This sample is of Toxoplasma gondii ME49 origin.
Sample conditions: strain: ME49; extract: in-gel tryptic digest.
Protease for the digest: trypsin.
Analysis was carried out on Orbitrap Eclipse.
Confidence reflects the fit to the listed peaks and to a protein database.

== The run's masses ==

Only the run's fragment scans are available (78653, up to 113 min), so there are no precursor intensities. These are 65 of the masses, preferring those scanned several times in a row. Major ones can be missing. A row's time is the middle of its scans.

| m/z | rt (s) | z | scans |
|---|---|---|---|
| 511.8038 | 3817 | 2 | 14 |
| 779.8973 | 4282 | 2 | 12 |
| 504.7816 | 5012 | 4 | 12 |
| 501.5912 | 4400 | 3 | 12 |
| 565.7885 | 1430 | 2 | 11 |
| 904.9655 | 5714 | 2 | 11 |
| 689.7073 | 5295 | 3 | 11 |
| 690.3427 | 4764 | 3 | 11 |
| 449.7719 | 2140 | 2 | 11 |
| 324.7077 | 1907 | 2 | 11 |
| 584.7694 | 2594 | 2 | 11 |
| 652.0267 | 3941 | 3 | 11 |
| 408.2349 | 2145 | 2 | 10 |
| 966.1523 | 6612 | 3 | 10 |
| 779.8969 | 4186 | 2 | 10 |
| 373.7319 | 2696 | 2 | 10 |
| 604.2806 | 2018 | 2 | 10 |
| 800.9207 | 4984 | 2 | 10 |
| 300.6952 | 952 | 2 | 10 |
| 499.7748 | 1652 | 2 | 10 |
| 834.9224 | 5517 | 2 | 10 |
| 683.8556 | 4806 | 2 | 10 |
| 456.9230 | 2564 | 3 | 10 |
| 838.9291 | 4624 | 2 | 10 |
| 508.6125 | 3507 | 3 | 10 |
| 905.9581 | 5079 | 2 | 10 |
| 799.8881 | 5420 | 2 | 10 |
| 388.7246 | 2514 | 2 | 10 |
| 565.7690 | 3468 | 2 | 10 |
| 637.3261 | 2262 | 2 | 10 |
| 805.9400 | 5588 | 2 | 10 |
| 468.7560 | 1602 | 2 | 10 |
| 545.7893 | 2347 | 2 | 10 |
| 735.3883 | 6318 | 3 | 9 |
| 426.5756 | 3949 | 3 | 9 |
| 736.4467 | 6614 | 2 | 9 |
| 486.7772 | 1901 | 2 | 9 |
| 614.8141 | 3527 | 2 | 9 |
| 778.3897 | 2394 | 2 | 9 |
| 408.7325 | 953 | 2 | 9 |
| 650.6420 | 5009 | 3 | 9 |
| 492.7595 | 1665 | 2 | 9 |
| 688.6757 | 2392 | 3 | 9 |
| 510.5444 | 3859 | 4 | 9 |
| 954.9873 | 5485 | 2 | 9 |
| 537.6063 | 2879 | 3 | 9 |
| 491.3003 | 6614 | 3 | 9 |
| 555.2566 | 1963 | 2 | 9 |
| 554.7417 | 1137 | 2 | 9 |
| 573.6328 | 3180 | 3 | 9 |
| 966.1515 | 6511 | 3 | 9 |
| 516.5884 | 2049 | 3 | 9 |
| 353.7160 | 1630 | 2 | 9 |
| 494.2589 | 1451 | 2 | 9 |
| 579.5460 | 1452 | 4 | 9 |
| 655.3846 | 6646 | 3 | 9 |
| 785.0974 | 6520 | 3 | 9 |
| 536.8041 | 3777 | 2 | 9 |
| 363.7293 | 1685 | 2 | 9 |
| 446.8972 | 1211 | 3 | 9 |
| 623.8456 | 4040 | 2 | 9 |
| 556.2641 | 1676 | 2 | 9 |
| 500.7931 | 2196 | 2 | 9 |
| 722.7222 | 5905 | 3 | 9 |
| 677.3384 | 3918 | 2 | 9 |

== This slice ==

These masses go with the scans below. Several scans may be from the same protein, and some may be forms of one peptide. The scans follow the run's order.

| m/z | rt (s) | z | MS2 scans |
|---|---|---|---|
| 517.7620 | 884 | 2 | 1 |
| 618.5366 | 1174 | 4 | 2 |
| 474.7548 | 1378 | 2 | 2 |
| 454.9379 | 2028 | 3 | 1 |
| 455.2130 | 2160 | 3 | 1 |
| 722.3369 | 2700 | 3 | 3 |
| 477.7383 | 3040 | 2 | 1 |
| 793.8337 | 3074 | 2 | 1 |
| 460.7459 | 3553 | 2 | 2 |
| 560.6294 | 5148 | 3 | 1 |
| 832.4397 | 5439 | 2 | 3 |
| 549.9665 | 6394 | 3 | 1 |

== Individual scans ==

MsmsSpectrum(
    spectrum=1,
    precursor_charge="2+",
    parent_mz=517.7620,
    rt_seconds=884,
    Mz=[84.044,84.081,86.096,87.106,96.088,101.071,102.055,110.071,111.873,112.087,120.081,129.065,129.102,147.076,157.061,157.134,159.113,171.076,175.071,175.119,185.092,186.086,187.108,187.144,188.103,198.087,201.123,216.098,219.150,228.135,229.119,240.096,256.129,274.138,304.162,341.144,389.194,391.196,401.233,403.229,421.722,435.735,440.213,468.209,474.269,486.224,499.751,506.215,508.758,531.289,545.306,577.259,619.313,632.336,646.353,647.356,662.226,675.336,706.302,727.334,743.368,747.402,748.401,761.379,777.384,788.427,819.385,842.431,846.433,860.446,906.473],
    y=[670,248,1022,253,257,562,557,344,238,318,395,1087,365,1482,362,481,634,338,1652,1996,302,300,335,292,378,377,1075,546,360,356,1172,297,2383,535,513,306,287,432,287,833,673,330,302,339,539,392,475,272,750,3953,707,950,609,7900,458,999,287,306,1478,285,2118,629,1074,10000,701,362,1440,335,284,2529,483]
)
Putative IDs:
1. SSVETGAVER, probability 0.99
From: Zinc finger (CCCH type) motif-containing protein (TGME49_218300, S8G8U4)
Labelled peaks:
* 84.044 = Imm-E-18
* 101.071 = int GA-28
* 102.055 = Imm-E
* 112.087 = Imm-R-17
* 129.065 = int GA
* 147.076 = a2
* 157.061 = b2-18
* 159.113 = int SV-28
* 175.071 = b2
* 175.119 = y1
* 187.108 = int SV
* 201.123 = int VE-28
* 228.135 = int GAV
* 229.119 = int VE
* 256.129 = b3-18
* 274.138 = b3
* 304.162 = y2
* 403.229 = y3
* 421.722 = y8-18^2
* 474.269 = y4
* 486.224 = b5-18
* 508.758 = prec-18^2
* 531.289 = y5
* 632.336 = y6
* 743.368 = y7-18
* 761.379 = y7
* 842.431 = y8-18
* 860.446 = y8

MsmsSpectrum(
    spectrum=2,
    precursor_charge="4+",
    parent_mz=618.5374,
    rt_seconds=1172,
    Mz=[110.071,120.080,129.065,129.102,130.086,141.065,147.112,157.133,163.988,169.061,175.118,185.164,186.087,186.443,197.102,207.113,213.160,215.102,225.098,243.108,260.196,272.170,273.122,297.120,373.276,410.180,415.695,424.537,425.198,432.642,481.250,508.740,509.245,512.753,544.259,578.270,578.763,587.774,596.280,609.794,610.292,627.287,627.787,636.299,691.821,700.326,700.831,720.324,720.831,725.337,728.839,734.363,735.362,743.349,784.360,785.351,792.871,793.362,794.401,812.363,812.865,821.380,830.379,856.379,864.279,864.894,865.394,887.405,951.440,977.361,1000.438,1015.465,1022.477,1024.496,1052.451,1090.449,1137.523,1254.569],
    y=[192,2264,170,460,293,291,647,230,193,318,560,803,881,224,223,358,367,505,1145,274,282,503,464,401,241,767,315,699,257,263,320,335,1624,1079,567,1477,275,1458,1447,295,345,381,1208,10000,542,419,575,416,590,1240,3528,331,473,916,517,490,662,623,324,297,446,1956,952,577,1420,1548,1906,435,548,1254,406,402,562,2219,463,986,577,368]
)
Putative IDs:
1. SHGGAVSFSGQGQPSAC[Carbamidomethyl]ENQGRPR, probability 0.99
From: Zinc finger (CCCH type) motif-containing protein (TGME49_218300, S8G8U4)
Labelled peaks:
* 110.071 = Imm-H
* 120.080 = Imm-F
* 129.065 = int GA
* 175.118 = y1
* 186.087 = int GQ
* 197.102 = a2
* 225.098 = b2
* 243.108 = int NQ
* 272.170 = y2
* 273.122 = int SGQ
* 410.180 = b5
* 415.695 = b9^2
* 424.537 = y11^3
* 481.250 = a6
* 508.740 = y8^2
* 509.245 = b6
* 544.259 = y9^2
* 578.270 = b7-18
* 578.763 = y10-18^2
* 587.774 = y10^2
* 596.280 = b7
* 627.787 = y11-17^2
* 636.299 = y11^2
* 691.821 = y12-17^2
* 700.326 = y12^2
* 700.831 = y12^2 iso1
* 720.324 = y13-17^2
* 720.831 = y13-17^2 iso1
* 725.337 = b8-18
* 728.839 = y13^2
* 743.349 = b8
* 784.360 = y14-17^2
* 792.871 = y14^2
* 812.363 = b9-18
* 812.865 = y15-17^2
* 821.380 = y15^2
* 830.379 = b9
* 856.379 = y16-17^2
* 864.894 = y16^2
* 865.394 = y16^2 iso1
* 887.405 = b10
* 1015.465 = b11
* 1022.477 = y19-18^2
* 1254.569 = y11-17

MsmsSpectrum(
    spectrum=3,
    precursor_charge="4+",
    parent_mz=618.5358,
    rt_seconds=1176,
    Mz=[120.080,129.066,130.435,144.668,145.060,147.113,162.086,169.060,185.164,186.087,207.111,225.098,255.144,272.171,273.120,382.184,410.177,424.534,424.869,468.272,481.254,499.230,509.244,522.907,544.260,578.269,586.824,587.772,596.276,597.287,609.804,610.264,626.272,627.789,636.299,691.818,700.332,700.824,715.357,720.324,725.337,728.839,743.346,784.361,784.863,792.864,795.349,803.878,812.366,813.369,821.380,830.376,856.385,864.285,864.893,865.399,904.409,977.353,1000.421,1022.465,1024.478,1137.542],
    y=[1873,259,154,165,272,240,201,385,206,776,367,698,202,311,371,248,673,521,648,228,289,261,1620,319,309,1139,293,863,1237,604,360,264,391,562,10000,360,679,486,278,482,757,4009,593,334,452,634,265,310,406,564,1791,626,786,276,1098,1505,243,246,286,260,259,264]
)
Same precursor as scan 2 and at about the same time. Shared peaks include that scan's y10^2, y11^2, y11^3, y12^2, y13^2, y14^2, y15^2 and y16^2.
Putative IDs:
1. SHGGAVSFSGQGQPSAC[Carbamidomethyl]ENQGRPR, probability 0.99
From: Zinc finger (CCCH type) motif-containing protein (TGME49_218300, S8G8U4)
Labelled peaks:
* 120.080 = Imm-F
* 129.066 = int GA
* 145.060 = int SG
* 186.087 = int GQ
* 225.098 = b2
* 255.144 = y2-17
* 272.171 = y2
* 273.120 = int SGQ
* 382.184 = a5
* 410.177 = b5
* 424.534 = y11^3
* 424.869 = y11^3 iso1
* 468.272 = y4-17
* 481.254 = a6
* 499.230 = b11-18^2
* 509.244 = b6
* 544.260 = y9^2
* 578.269 = b7-18
* 587.772 = y10^2
* 596.276 = b7
* 627.789 = y11-17^2
* 636.299 = y11^2
* 691.818 = y12-17^2
* 700.332 = y12^2
* 720.324 = y13-17^2
* 725.337 = b8-18
* 728.839 = y13^2
* 743.346 = b8
* 784.361 = y14-17^2
* 784.863 = y14-17^2 iso1
* 792.864 = y14^2
* 812.366 = b9-18
* 821.380 = y15^2
* 830.376 = b9
* 856.385 = y16-17^2
* 864.893 = y16^2
* 865.399 = y16^2 iso1
* 1022.465 = y19-18^2

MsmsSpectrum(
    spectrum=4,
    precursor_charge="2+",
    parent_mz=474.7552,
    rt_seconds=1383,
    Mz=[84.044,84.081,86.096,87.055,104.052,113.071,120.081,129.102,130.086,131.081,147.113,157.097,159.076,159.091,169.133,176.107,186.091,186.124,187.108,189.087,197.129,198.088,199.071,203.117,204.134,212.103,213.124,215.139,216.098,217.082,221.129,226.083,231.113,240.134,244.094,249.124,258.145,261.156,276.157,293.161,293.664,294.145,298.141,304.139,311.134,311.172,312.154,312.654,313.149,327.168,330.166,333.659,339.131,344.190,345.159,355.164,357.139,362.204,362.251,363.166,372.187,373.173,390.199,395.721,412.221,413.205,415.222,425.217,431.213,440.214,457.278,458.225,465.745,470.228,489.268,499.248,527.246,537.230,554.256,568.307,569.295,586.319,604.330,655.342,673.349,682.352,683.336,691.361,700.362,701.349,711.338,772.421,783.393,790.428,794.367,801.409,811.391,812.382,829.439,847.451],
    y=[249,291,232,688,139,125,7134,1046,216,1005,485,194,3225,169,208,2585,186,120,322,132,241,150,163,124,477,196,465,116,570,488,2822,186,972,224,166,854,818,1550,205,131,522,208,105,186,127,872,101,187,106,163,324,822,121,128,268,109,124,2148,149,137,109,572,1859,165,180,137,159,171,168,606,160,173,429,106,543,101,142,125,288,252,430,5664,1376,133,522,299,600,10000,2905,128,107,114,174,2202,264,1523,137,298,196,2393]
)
Putative IDs:
1. TGVSELTGGK, probability 0.99
From: Prohibitin (TGME49_233100, A0A125YWW4)
Labelled peaks:
* 84.044 = Imm-E-18
* 84.081 = Imm-K-17
* 86.096 = Imm-L/I
* 129.102 = y1-18
* 130.086 = y1-17
* 131.081 = a2
* 147.113 = y1
* 157.097 = int GV
* 159.076 = b2
* 186.124 = y2-18
* 187.108 = y2-17
* 189.087 = int SE-28
* 197.129 = int LT-18
* 198.088 = int TGG-18
* 199.071 = int SE-18
* 204.134 = y2
* 215.139 = int LT
* 216.098 = int TGG
* 217.082 = int SE
* 240.134 = b3-18
* 258.145 = b3
* 261.156 = y3
* 293.664 = y6-18^2
* 312.154 = int SEL-18
* 327.168 = b4-18
* 330.166 = int SEL
* 344.190 = y4-18
* 362.204 = y4
* 373.173 = int GVSE
* 395.721 = y8^2
* 415.222 = y9-18^2
* 431.213 = int SELT
* 457.278 = y5-18
* 465.745 = prec-18^2
* 569.295 = b6-18
* 586.319 = y6-18
* 604.330 = y6
* 673.349 = y7-18
* 691.361 = y7
* 772.421 = y8-18
* 790.428 = y8
* 829.439 = y9-18
* 847.451 = y9
Looks chimeric with: FTNPVNEK/2 at m/z 474.74, with b2 249.124, y2 276.157, b3 363.166, y3 390.199, y4 489.268, y6 700.362, y7 801.409

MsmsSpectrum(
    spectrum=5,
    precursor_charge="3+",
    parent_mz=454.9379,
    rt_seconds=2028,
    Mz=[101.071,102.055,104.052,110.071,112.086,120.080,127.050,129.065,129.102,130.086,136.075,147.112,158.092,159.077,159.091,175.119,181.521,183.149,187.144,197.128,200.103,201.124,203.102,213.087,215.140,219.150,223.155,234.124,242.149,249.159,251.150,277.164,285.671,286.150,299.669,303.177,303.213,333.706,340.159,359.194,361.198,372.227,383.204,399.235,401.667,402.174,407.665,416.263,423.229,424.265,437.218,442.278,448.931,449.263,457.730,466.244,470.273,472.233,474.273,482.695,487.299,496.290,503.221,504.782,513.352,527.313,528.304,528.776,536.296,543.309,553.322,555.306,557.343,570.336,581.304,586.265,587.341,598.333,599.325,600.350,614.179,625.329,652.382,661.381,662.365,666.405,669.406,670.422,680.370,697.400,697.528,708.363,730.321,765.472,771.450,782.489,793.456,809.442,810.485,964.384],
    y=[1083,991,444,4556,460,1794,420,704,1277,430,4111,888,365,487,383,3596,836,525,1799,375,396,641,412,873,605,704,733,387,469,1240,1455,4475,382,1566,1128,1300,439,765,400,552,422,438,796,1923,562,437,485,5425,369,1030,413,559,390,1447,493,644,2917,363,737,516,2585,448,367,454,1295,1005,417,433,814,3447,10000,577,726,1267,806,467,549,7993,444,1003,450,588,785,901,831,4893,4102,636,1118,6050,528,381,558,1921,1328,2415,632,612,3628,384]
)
Putative IDs:
1. RLEAQVLHLQR, probability 0.99
From: Zinc finger (CCCH type) motif-containing protein (TGME49_218300, S8G8U4)
Labelled peaks:
* 101.071 = Imm-Q
* 102.055 = Imm-E
* 110.071 = Imm-H
* 112.086 = Imm-R-17
* 158.092 = y1-17
* 175.119 = y1
* 200.103 = int AQ
* 223.155 = int LH-28
* 242.149 = int LQ
* 251.150 = int LH
* 277.164 = y4^2
* 286.150 = y2-17
* 299.669 = b5^2
* 303.177 = y2
* 333.706 = y5^2
* 399.235 = b3
* 416.263 = y3
* 442.278 = a4
* 448.931 = prec-18^3
* 449.263 = prec-17^3
* 470.273 = b4
* 474.273 = b8^2
* 536.296 = y4-17
* 553.322 = y4
* 570.336 = a5
* 581.304 = b5-17
* 598.333 = b5
* 666.405 = y5
* 669.406 = a6
* 680.370 = b6-17
* 697.400 = b6
* 765.472 = y6
* 782.489 = a7
* 793.456 = b7-17
* 810.485 = b7

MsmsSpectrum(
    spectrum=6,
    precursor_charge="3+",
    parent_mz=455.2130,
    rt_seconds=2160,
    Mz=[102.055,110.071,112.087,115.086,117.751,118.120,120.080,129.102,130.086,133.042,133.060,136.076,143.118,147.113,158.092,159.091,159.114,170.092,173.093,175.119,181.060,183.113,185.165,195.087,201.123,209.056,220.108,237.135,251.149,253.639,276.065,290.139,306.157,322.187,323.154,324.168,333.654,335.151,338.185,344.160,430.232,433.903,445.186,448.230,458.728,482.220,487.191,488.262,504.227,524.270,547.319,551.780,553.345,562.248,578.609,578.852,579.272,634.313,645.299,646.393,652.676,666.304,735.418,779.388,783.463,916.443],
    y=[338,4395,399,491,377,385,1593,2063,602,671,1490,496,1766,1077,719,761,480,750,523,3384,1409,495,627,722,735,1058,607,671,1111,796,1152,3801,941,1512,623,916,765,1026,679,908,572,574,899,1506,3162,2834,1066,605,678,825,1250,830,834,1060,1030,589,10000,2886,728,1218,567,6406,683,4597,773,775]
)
Putative IDs:
1. YVTQSSSYIC[Carbamidomethyl]R, probability 0.90
From: Coatomer protein complex, gamma sub-unit, putative (TGME49_207390, A0A125YV19)
Labelled peaks:
* 112.087 = Imm-R-17
* 133.042 = Imm-C(cam)
* 136.076 = Imm-Y
* 158.092 = y1-17
* 175.119 = y1
* 306.157 = y4^2
* 335.151 = y2
* 448.230 = y3
* 562.248 = b5-17
* 579.272 = b5
* 666.304 = b6

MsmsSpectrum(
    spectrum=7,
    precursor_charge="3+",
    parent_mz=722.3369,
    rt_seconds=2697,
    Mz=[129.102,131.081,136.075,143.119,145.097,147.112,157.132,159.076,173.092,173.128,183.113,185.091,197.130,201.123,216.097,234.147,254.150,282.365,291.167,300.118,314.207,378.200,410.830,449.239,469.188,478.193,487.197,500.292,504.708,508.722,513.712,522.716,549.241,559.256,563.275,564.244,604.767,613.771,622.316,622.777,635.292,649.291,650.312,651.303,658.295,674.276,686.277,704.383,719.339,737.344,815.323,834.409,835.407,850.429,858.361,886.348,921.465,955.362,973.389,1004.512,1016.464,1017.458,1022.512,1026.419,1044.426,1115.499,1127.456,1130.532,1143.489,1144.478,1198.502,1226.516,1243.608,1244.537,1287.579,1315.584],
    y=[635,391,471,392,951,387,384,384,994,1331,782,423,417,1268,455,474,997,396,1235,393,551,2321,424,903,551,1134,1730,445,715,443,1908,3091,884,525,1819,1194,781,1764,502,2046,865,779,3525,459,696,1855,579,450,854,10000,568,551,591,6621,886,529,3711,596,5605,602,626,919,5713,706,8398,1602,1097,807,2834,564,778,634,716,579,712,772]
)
Putative IDs:
1. GTEDRDPSDAVTALSSNASGSK, probability 0.99
From: Zinc finger (CCCH type) motif-containing protein (TGME49_218300, S8G8U4)
Labelled peaks:
* 129.102 = y1-18
* 131.081 = a2
* 145.097 = int TA-28
* 147.112 = y1
* 159.076 = b2
* 173.092 = int TA
* 173.128 = int VT-28
* 183.113 = int VT-18
* 185.091 = int PS
* 201.123 = int VT
* 216.097 = int ASG
* 234.147 = y2
* 291.167 = y3
* 300.118 = int DPS
* 378.200 = y4
* 449.239 = y5
* 478.193 = b9-18^2
* 487.197 = b9^2
* 513.712 = b10-18^2
* 522.716 = b10^2
* 563.275 = y6
* 613.771 = b12-18^2
* 622.777 = b12^2
* 649.291 = b13-18^2
* 650.312 = y7
* 658.295 = b13^2
* 674.276 = b6
* 719.339 = y8-18
* 737.344 = y8
* 850.429 = y9
* 858.361 = b8
* 921.465 = y10
* 973.389 = b9
* 1004.512 = y11-18
* 1022.512 = y11
* 1026.419 = b10-18
* 1044.426 = b10
* 1115.499 = a11
* 1143.489 = b11
* 1244.537 = b12
* 1287.579 = a13
* 1315.584 = b13

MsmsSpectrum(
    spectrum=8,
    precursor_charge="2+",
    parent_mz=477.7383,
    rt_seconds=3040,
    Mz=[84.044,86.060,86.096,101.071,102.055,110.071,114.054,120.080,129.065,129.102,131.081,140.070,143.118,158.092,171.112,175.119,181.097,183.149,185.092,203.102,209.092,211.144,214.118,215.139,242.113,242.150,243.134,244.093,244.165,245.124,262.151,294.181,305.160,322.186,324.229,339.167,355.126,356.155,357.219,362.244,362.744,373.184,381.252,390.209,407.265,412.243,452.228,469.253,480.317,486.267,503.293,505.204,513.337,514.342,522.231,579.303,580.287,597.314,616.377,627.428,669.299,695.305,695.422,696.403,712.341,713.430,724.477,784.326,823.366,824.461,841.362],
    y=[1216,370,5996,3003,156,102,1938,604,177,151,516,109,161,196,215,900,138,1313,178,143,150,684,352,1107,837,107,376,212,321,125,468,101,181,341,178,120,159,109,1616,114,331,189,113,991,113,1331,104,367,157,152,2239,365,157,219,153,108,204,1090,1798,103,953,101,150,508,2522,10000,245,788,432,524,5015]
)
Putative IDs:
1. IEDQFFR, probability 0.99
From: Zinc finger (CCCH type) motif-containing protein (TGME49_218300, S8G8U4)
Labelled peaks:
* 84.044 = Imm-E-18
* 86.096 = Imm-L/I
* 101.071 = Imm-Q
* 102.055 = Imm-E
* 120.080 = Imm-F
* 158.092 = y1-17
* 175.119 = y1
* 215.139 = a2
* 243.134 = b2
* 305.160 = y2-17
* 322.186 = y2
* 452.228 = y3-17
* 469.253 = y3
* 579.303 = y4-18
* 580.287 = y4-17
* 597.314 = y4
* 712.341 = y5
* 823.366 = y6-18

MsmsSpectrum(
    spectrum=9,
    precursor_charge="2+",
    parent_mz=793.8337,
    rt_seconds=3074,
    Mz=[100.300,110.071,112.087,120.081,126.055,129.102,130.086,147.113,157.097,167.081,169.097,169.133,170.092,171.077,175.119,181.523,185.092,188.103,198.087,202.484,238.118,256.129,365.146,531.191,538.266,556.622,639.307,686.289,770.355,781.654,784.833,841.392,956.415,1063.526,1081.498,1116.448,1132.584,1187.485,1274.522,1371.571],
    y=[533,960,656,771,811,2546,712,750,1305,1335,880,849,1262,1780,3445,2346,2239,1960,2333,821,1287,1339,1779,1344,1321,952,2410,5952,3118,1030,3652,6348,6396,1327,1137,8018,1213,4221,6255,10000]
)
Putative IDs:
1. QSPSAC[Carbamidomethyl]DAMTSFER, probability 0.99
From: Zinc finger (CCCH type) motif-containing protein (TGME49_218300, S8G8U4)
Labelled peaks:
* 112.087 = Imm-R-17
* 120.081 = Imm-F
* 157.097 = int SP-28
* 167.081 = int SP-18
* 175.119 = y1
* 185.092 = int SP
* 188.103 = a2
* 198.087 = b2-18
* 238.118 = int PSA-18
* 256.129 = int PSA
* 531.191 = int PSAC[Carbamidomethyl]D
* 538.266 = y4
* 639.307 = y5
* 686.289 = y12^2
* 770.355 = y6
* 784.833 = prec-18^2
* 841.392 = y7
* 956.415 = y8
* 1116.448 = y9
* 1187.485 = y10
* 1274.522 = y11
* 1371.571 = y12

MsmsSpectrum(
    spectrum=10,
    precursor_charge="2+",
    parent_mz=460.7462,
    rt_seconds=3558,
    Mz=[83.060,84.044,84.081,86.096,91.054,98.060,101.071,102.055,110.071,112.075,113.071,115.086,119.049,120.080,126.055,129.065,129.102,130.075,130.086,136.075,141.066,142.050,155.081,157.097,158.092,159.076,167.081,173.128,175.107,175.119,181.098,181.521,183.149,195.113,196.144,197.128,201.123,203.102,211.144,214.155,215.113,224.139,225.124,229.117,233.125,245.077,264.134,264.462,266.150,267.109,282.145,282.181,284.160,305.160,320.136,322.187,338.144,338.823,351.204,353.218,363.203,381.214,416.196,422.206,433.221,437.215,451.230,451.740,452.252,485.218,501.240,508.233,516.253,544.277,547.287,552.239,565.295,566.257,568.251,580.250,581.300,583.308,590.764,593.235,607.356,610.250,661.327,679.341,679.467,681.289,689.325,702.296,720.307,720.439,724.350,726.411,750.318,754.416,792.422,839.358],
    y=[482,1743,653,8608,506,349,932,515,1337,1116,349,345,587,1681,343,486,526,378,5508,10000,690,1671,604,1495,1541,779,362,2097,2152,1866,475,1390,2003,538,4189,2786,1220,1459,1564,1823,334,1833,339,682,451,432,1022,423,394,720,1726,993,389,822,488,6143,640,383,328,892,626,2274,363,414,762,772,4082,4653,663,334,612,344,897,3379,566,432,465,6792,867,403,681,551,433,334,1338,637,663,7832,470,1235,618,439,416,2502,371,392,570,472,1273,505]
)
Putative IDs:
1. QLLDEFR, probability 0.99
From: Zinc finger (CCCH type) motif-containing protein (TGME49_218300, S8G8U4)
Labelled peaks:
* 84.044 = Imm-E-18
* 86.096 = Imm-L/I
* 101.071 = a1
* 102.055 = Imm-E
* 120.080 = Imm-F
* 158.092 = y1-17
* 175.119 = y1
* 214.155 = a2
* 224.139 = b2-18
* 225.124 = b2-17
* 305.160 = y2-17
* 322.187 = y2
* 433.221 = y3-18
* 451.230 = y3
* 451.740 = prec-18^2
* 452.252 = b4-18
* 566.257 = y4
* 661.327 = y5-18
* 679.341 = y5
* 792.422 = y6

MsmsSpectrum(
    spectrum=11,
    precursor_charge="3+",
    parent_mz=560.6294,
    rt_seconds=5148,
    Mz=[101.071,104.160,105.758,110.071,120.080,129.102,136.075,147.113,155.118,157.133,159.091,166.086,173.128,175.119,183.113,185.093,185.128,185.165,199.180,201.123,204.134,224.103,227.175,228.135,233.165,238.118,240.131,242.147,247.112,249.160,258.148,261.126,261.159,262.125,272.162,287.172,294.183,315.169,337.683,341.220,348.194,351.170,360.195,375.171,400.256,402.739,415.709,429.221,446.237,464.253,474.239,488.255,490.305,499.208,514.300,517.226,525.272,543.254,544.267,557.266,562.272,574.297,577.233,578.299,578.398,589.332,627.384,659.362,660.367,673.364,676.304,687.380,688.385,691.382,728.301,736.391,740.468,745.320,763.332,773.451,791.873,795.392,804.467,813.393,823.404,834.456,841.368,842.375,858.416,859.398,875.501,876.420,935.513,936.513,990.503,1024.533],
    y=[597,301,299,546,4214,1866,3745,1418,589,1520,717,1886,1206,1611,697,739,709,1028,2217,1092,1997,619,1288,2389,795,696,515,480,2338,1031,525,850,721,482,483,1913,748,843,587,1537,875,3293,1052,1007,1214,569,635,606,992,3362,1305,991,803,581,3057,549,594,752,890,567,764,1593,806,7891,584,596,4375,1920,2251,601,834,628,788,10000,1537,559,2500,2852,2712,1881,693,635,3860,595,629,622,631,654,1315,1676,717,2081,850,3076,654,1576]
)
Putative IDs:
1. VM[Oxidation]LNSDSLLLNLM[Oxidation]GK, probability 0.99
From: Prohibitin (TGME49_233100, A0A125YWW4)
Labelled peaks:
* 129.102 = y1-18
* 147.113 = y1
* 183.113 = b2-64
* 204.134 = y2
* 247.112 = b2
* 287.172 = y3-64
* 315.169 = int LNS
* 337.683 = y6-17^2
* 341.220 = int LLN
* 351.170 = y3
* 360.195 = b3
* 375.171 = int M[Oxidation]LN
* 400.256 = y4-64
* 402.739 = y7^2
* 464.253 = y4
* 474.239 = b4
* 488.255 = int LNLM[Oxidation]
* 514.300 = y5-64
* 543.254 = b5-18
* 578.299 = y5
* 627.384 = y6-64
* 676.304 = b6
* 691.382 = y6
* 740.468 = y7-64
* 745.320 = b7-18
* 763.332 = b7
* 804.467 = y7
* 859.398 = b8-17
* 876.420 = b8

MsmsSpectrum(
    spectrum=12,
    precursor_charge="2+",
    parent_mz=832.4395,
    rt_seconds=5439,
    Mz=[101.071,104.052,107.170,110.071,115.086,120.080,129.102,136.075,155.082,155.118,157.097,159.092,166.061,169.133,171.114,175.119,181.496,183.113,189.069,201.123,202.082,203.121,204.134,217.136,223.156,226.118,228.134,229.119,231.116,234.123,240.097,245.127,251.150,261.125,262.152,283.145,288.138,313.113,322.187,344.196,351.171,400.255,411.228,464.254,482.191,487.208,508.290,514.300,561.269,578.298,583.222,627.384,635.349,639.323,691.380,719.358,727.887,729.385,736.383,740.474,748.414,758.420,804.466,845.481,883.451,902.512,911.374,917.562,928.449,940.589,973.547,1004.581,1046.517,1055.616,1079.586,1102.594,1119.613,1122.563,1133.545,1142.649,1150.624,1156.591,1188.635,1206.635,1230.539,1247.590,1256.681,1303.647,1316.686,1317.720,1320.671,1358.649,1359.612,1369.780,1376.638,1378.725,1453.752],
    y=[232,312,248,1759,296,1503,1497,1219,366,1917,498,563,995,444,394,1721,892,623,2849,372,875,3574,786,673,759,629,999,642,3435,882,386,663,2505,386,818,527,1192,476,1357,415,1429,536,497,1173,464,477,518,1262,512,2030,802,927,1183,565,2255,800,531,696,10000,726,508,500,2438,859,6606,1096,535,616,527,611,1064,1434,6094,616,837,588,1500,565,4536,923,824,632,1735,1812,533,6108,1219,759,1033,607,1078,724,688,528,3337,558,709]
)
Relative to scan 11, the neutral mass is about 16.00 Da lighter. Shared peaks include that scan's y2, y3, y4, y5, y6 and y7. Shifted by that mass: that scan's b2 to 231.116, b3 to 344.196.
Putative IDs:
1. VMLNSDSLLLNLM[Oxidation]GK, probability 0.99
From: Prohibitin (TGME49_233100, A0A125YWW4)
Labelled peaks:
* 104.052 = Imm-M
* 129.102 = y1-18
* 203.121 = a2
* 204.134 = y2
* 231.116 = b2
* 344.196 = b3
* 351.171 = y3
* 400.255 = y4-64
* 464.254 = y4
* 514.300 = y5-64
* 561.269 = y5-17
* 578.298 = y5
* 627.384 = y6-64
* 691.380 = y6
* 804.466 = y7
* 917.562 = y8
* 940.589 = y9-64
* 1004.581 = y9
* 1055.616 = y10-64
* 1102.594 = y10-17
* 1119.613 = y10
* 1142.649 = y11-64
* 1188.635 = y11-18
* 1206.635 = y11
* 1256.681 = y12-64
* 1303.647 = y12-17
* 1320.671 = y12
Looks chimeric with: MGVENSYFPMFVSR/2 at m/z 832.38, with y1 175.119, b2 189.069, y2 262.152, b3 288.138, y4 508.290, y6 736.383, y7 883.451, y8 1046.517, y9 1133.545, y10 1247.590, y11 1376.638

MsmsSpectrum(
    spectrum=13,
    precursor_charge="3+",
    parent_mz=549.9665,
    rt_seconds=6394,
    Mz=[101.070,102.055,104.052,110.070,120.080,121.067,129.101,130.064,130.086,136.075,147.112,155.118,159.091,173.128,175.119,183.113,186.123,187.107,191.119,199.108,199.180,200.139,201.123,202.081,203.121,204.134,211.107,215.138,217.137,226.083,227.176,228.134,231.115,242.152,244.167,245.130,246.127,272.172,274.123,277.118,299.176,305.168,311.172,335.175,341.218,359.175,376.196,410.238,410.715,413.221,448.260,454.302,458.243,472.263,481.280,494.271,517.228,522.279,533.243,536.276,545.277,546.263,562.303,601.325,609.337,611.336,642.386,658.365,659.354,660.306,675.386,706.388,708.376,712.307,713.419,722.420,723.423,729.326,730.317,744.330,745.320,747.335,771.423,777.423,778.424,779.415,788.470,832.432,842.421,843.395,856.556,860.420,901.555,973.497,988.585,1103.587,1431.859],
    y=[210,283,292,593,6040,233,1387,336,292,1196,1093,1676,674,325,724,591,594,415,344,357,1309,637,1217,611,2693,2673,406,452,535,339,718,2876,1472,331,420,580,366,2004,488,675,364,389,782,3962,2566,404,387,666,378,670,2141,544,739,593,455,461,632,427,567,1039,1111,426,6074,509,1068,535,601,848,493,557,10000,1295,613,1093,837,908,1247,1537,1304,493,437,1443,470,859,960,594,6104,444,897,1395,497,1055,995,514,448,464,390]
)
Compared with scan 12, the neutral mass is about 15.99 Da lighter. Shared peaks include that scan's b2 and y2. Shifted by that mass: scan 12's y3 to 335.175, y4 to 448.260, y5 to 562.303, y6 to 675.386, y7 to 788.470.
Putative IDs:
1. VMLNSDSLLLNLMGK, probability 0.99
From: Prohibitin (TGME49_233100, A0A125YWW4)
Labelled peaks:
* 104.052 = Imm-M
* 129.101 = y1-18
* 130.086 = y1-17
* 147.112 = y1
* 173.128 = int SL-28
* 183.113 = int SL-18
* 186.123 = y2-18
* 187.107 = y2-17
* 199.180 = int LL-28
* 200.139 = int LN-28
* 201.123 = int SL
* 202.081 = int NS
* 203.121 = a2
* 204.134 = y2
* 217.137 = int ML-28
* 227.176 = int LL
* 228.134 = int LN
* 231.115 = b2
* 245.130 = int ML
* 335.175 = y3
* 341.218 = int LLN
* 359.175 = int MLN
* 448.260 = y4
* 454.302 = int LLLN
* 458.243 = b4
* 545.277 = b5
* 562.303 = y5
* 658.365 = y6-17
* 660.306 = b6
* 675.386 = y6
* 729.326 = b7-18
* 747.335 = b7
* 788.470 = y7
* 843.395 = b8-17
* 860.420 = b8
* 901.555 = y8
* 973.497 = b9
* 988.585 = y9

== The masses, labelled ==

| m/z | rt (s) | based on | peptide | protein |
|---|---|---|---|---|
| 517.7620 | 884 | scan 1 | SSVETGAVER | Zinc finger (CCCH type) motif-containing protein (S8G8U4) |
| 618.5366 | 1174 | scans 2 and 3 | SHGGAVSFSGQGQPSAC[Carbamidomethyl]ENQGRPR | Zinc finger (CCCH type) motif-containing protein (S8G8U4) |
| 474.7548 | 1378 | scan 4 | TGVSELTGGK | Prohibitin (A0A125YWW4) |
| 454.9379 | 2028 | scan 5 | RLEAQVLHLQR | Zinc finger (CCCH type) motif-containing protein (S8G8U4) |
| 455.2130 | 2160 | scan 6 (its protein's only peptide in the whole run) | YVTQSSSYIC[Carbamidomethyl]R | Coatomer protein complex, gamma sub-unit, putative (A0A125YV19) (rests on one peptide) |
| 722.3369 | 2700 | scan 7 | GTEDRDPSDAVTALSSNASGSK | Zinc finger (CCCH type) motif-containing protein (S8G8U4) |
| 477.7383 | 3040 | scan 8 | IEDQFFR | Zinc finger (CCCH type) motif-containing protein (S8G8U4) |
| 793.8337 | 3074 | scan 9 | QSPSAC[Carbamidomethyl]DAMTSFER | Zinc finger (CCCH type) motif-containing protein (S8G8U4) |
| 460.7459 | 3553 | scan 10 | QLLDEFR | Zinc finger (CCCH type) motif-containing protein (S8G8U4) |
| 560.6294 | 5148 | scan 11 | VM[Oxidation]LNSDSLLLNLM[Oxidation]GK | Prohibitin (A0A125YWW4) |
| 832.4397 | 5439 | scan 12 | VMLNSDSLLLNLM[Oxidation]GK | Prohibitin (A0A125YWW4) |
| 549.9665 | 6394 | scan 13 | VMLNSDSLLLNLMGK | Prohibitin (A0A125YWW4) |

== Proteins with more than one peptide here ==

- Scans 1, 2, 3, 5, 7, 8, 9 and 10: 7 peptides of Zinc finger (CCCH type) motif-containing protein (TGME49_218300, S8G8U4). These scans cover residues 20-29, 165-178, 186-196, 221-242, 448-454, 576-582 and 607-630 of its 1199 residues.
- Scans 4, 11, 12 and 13: 2 peptides of Prohibitin (TGME49_233100, A0A125YWW4). These scans cover residues 263-277 and 281-290 of its 290 residues.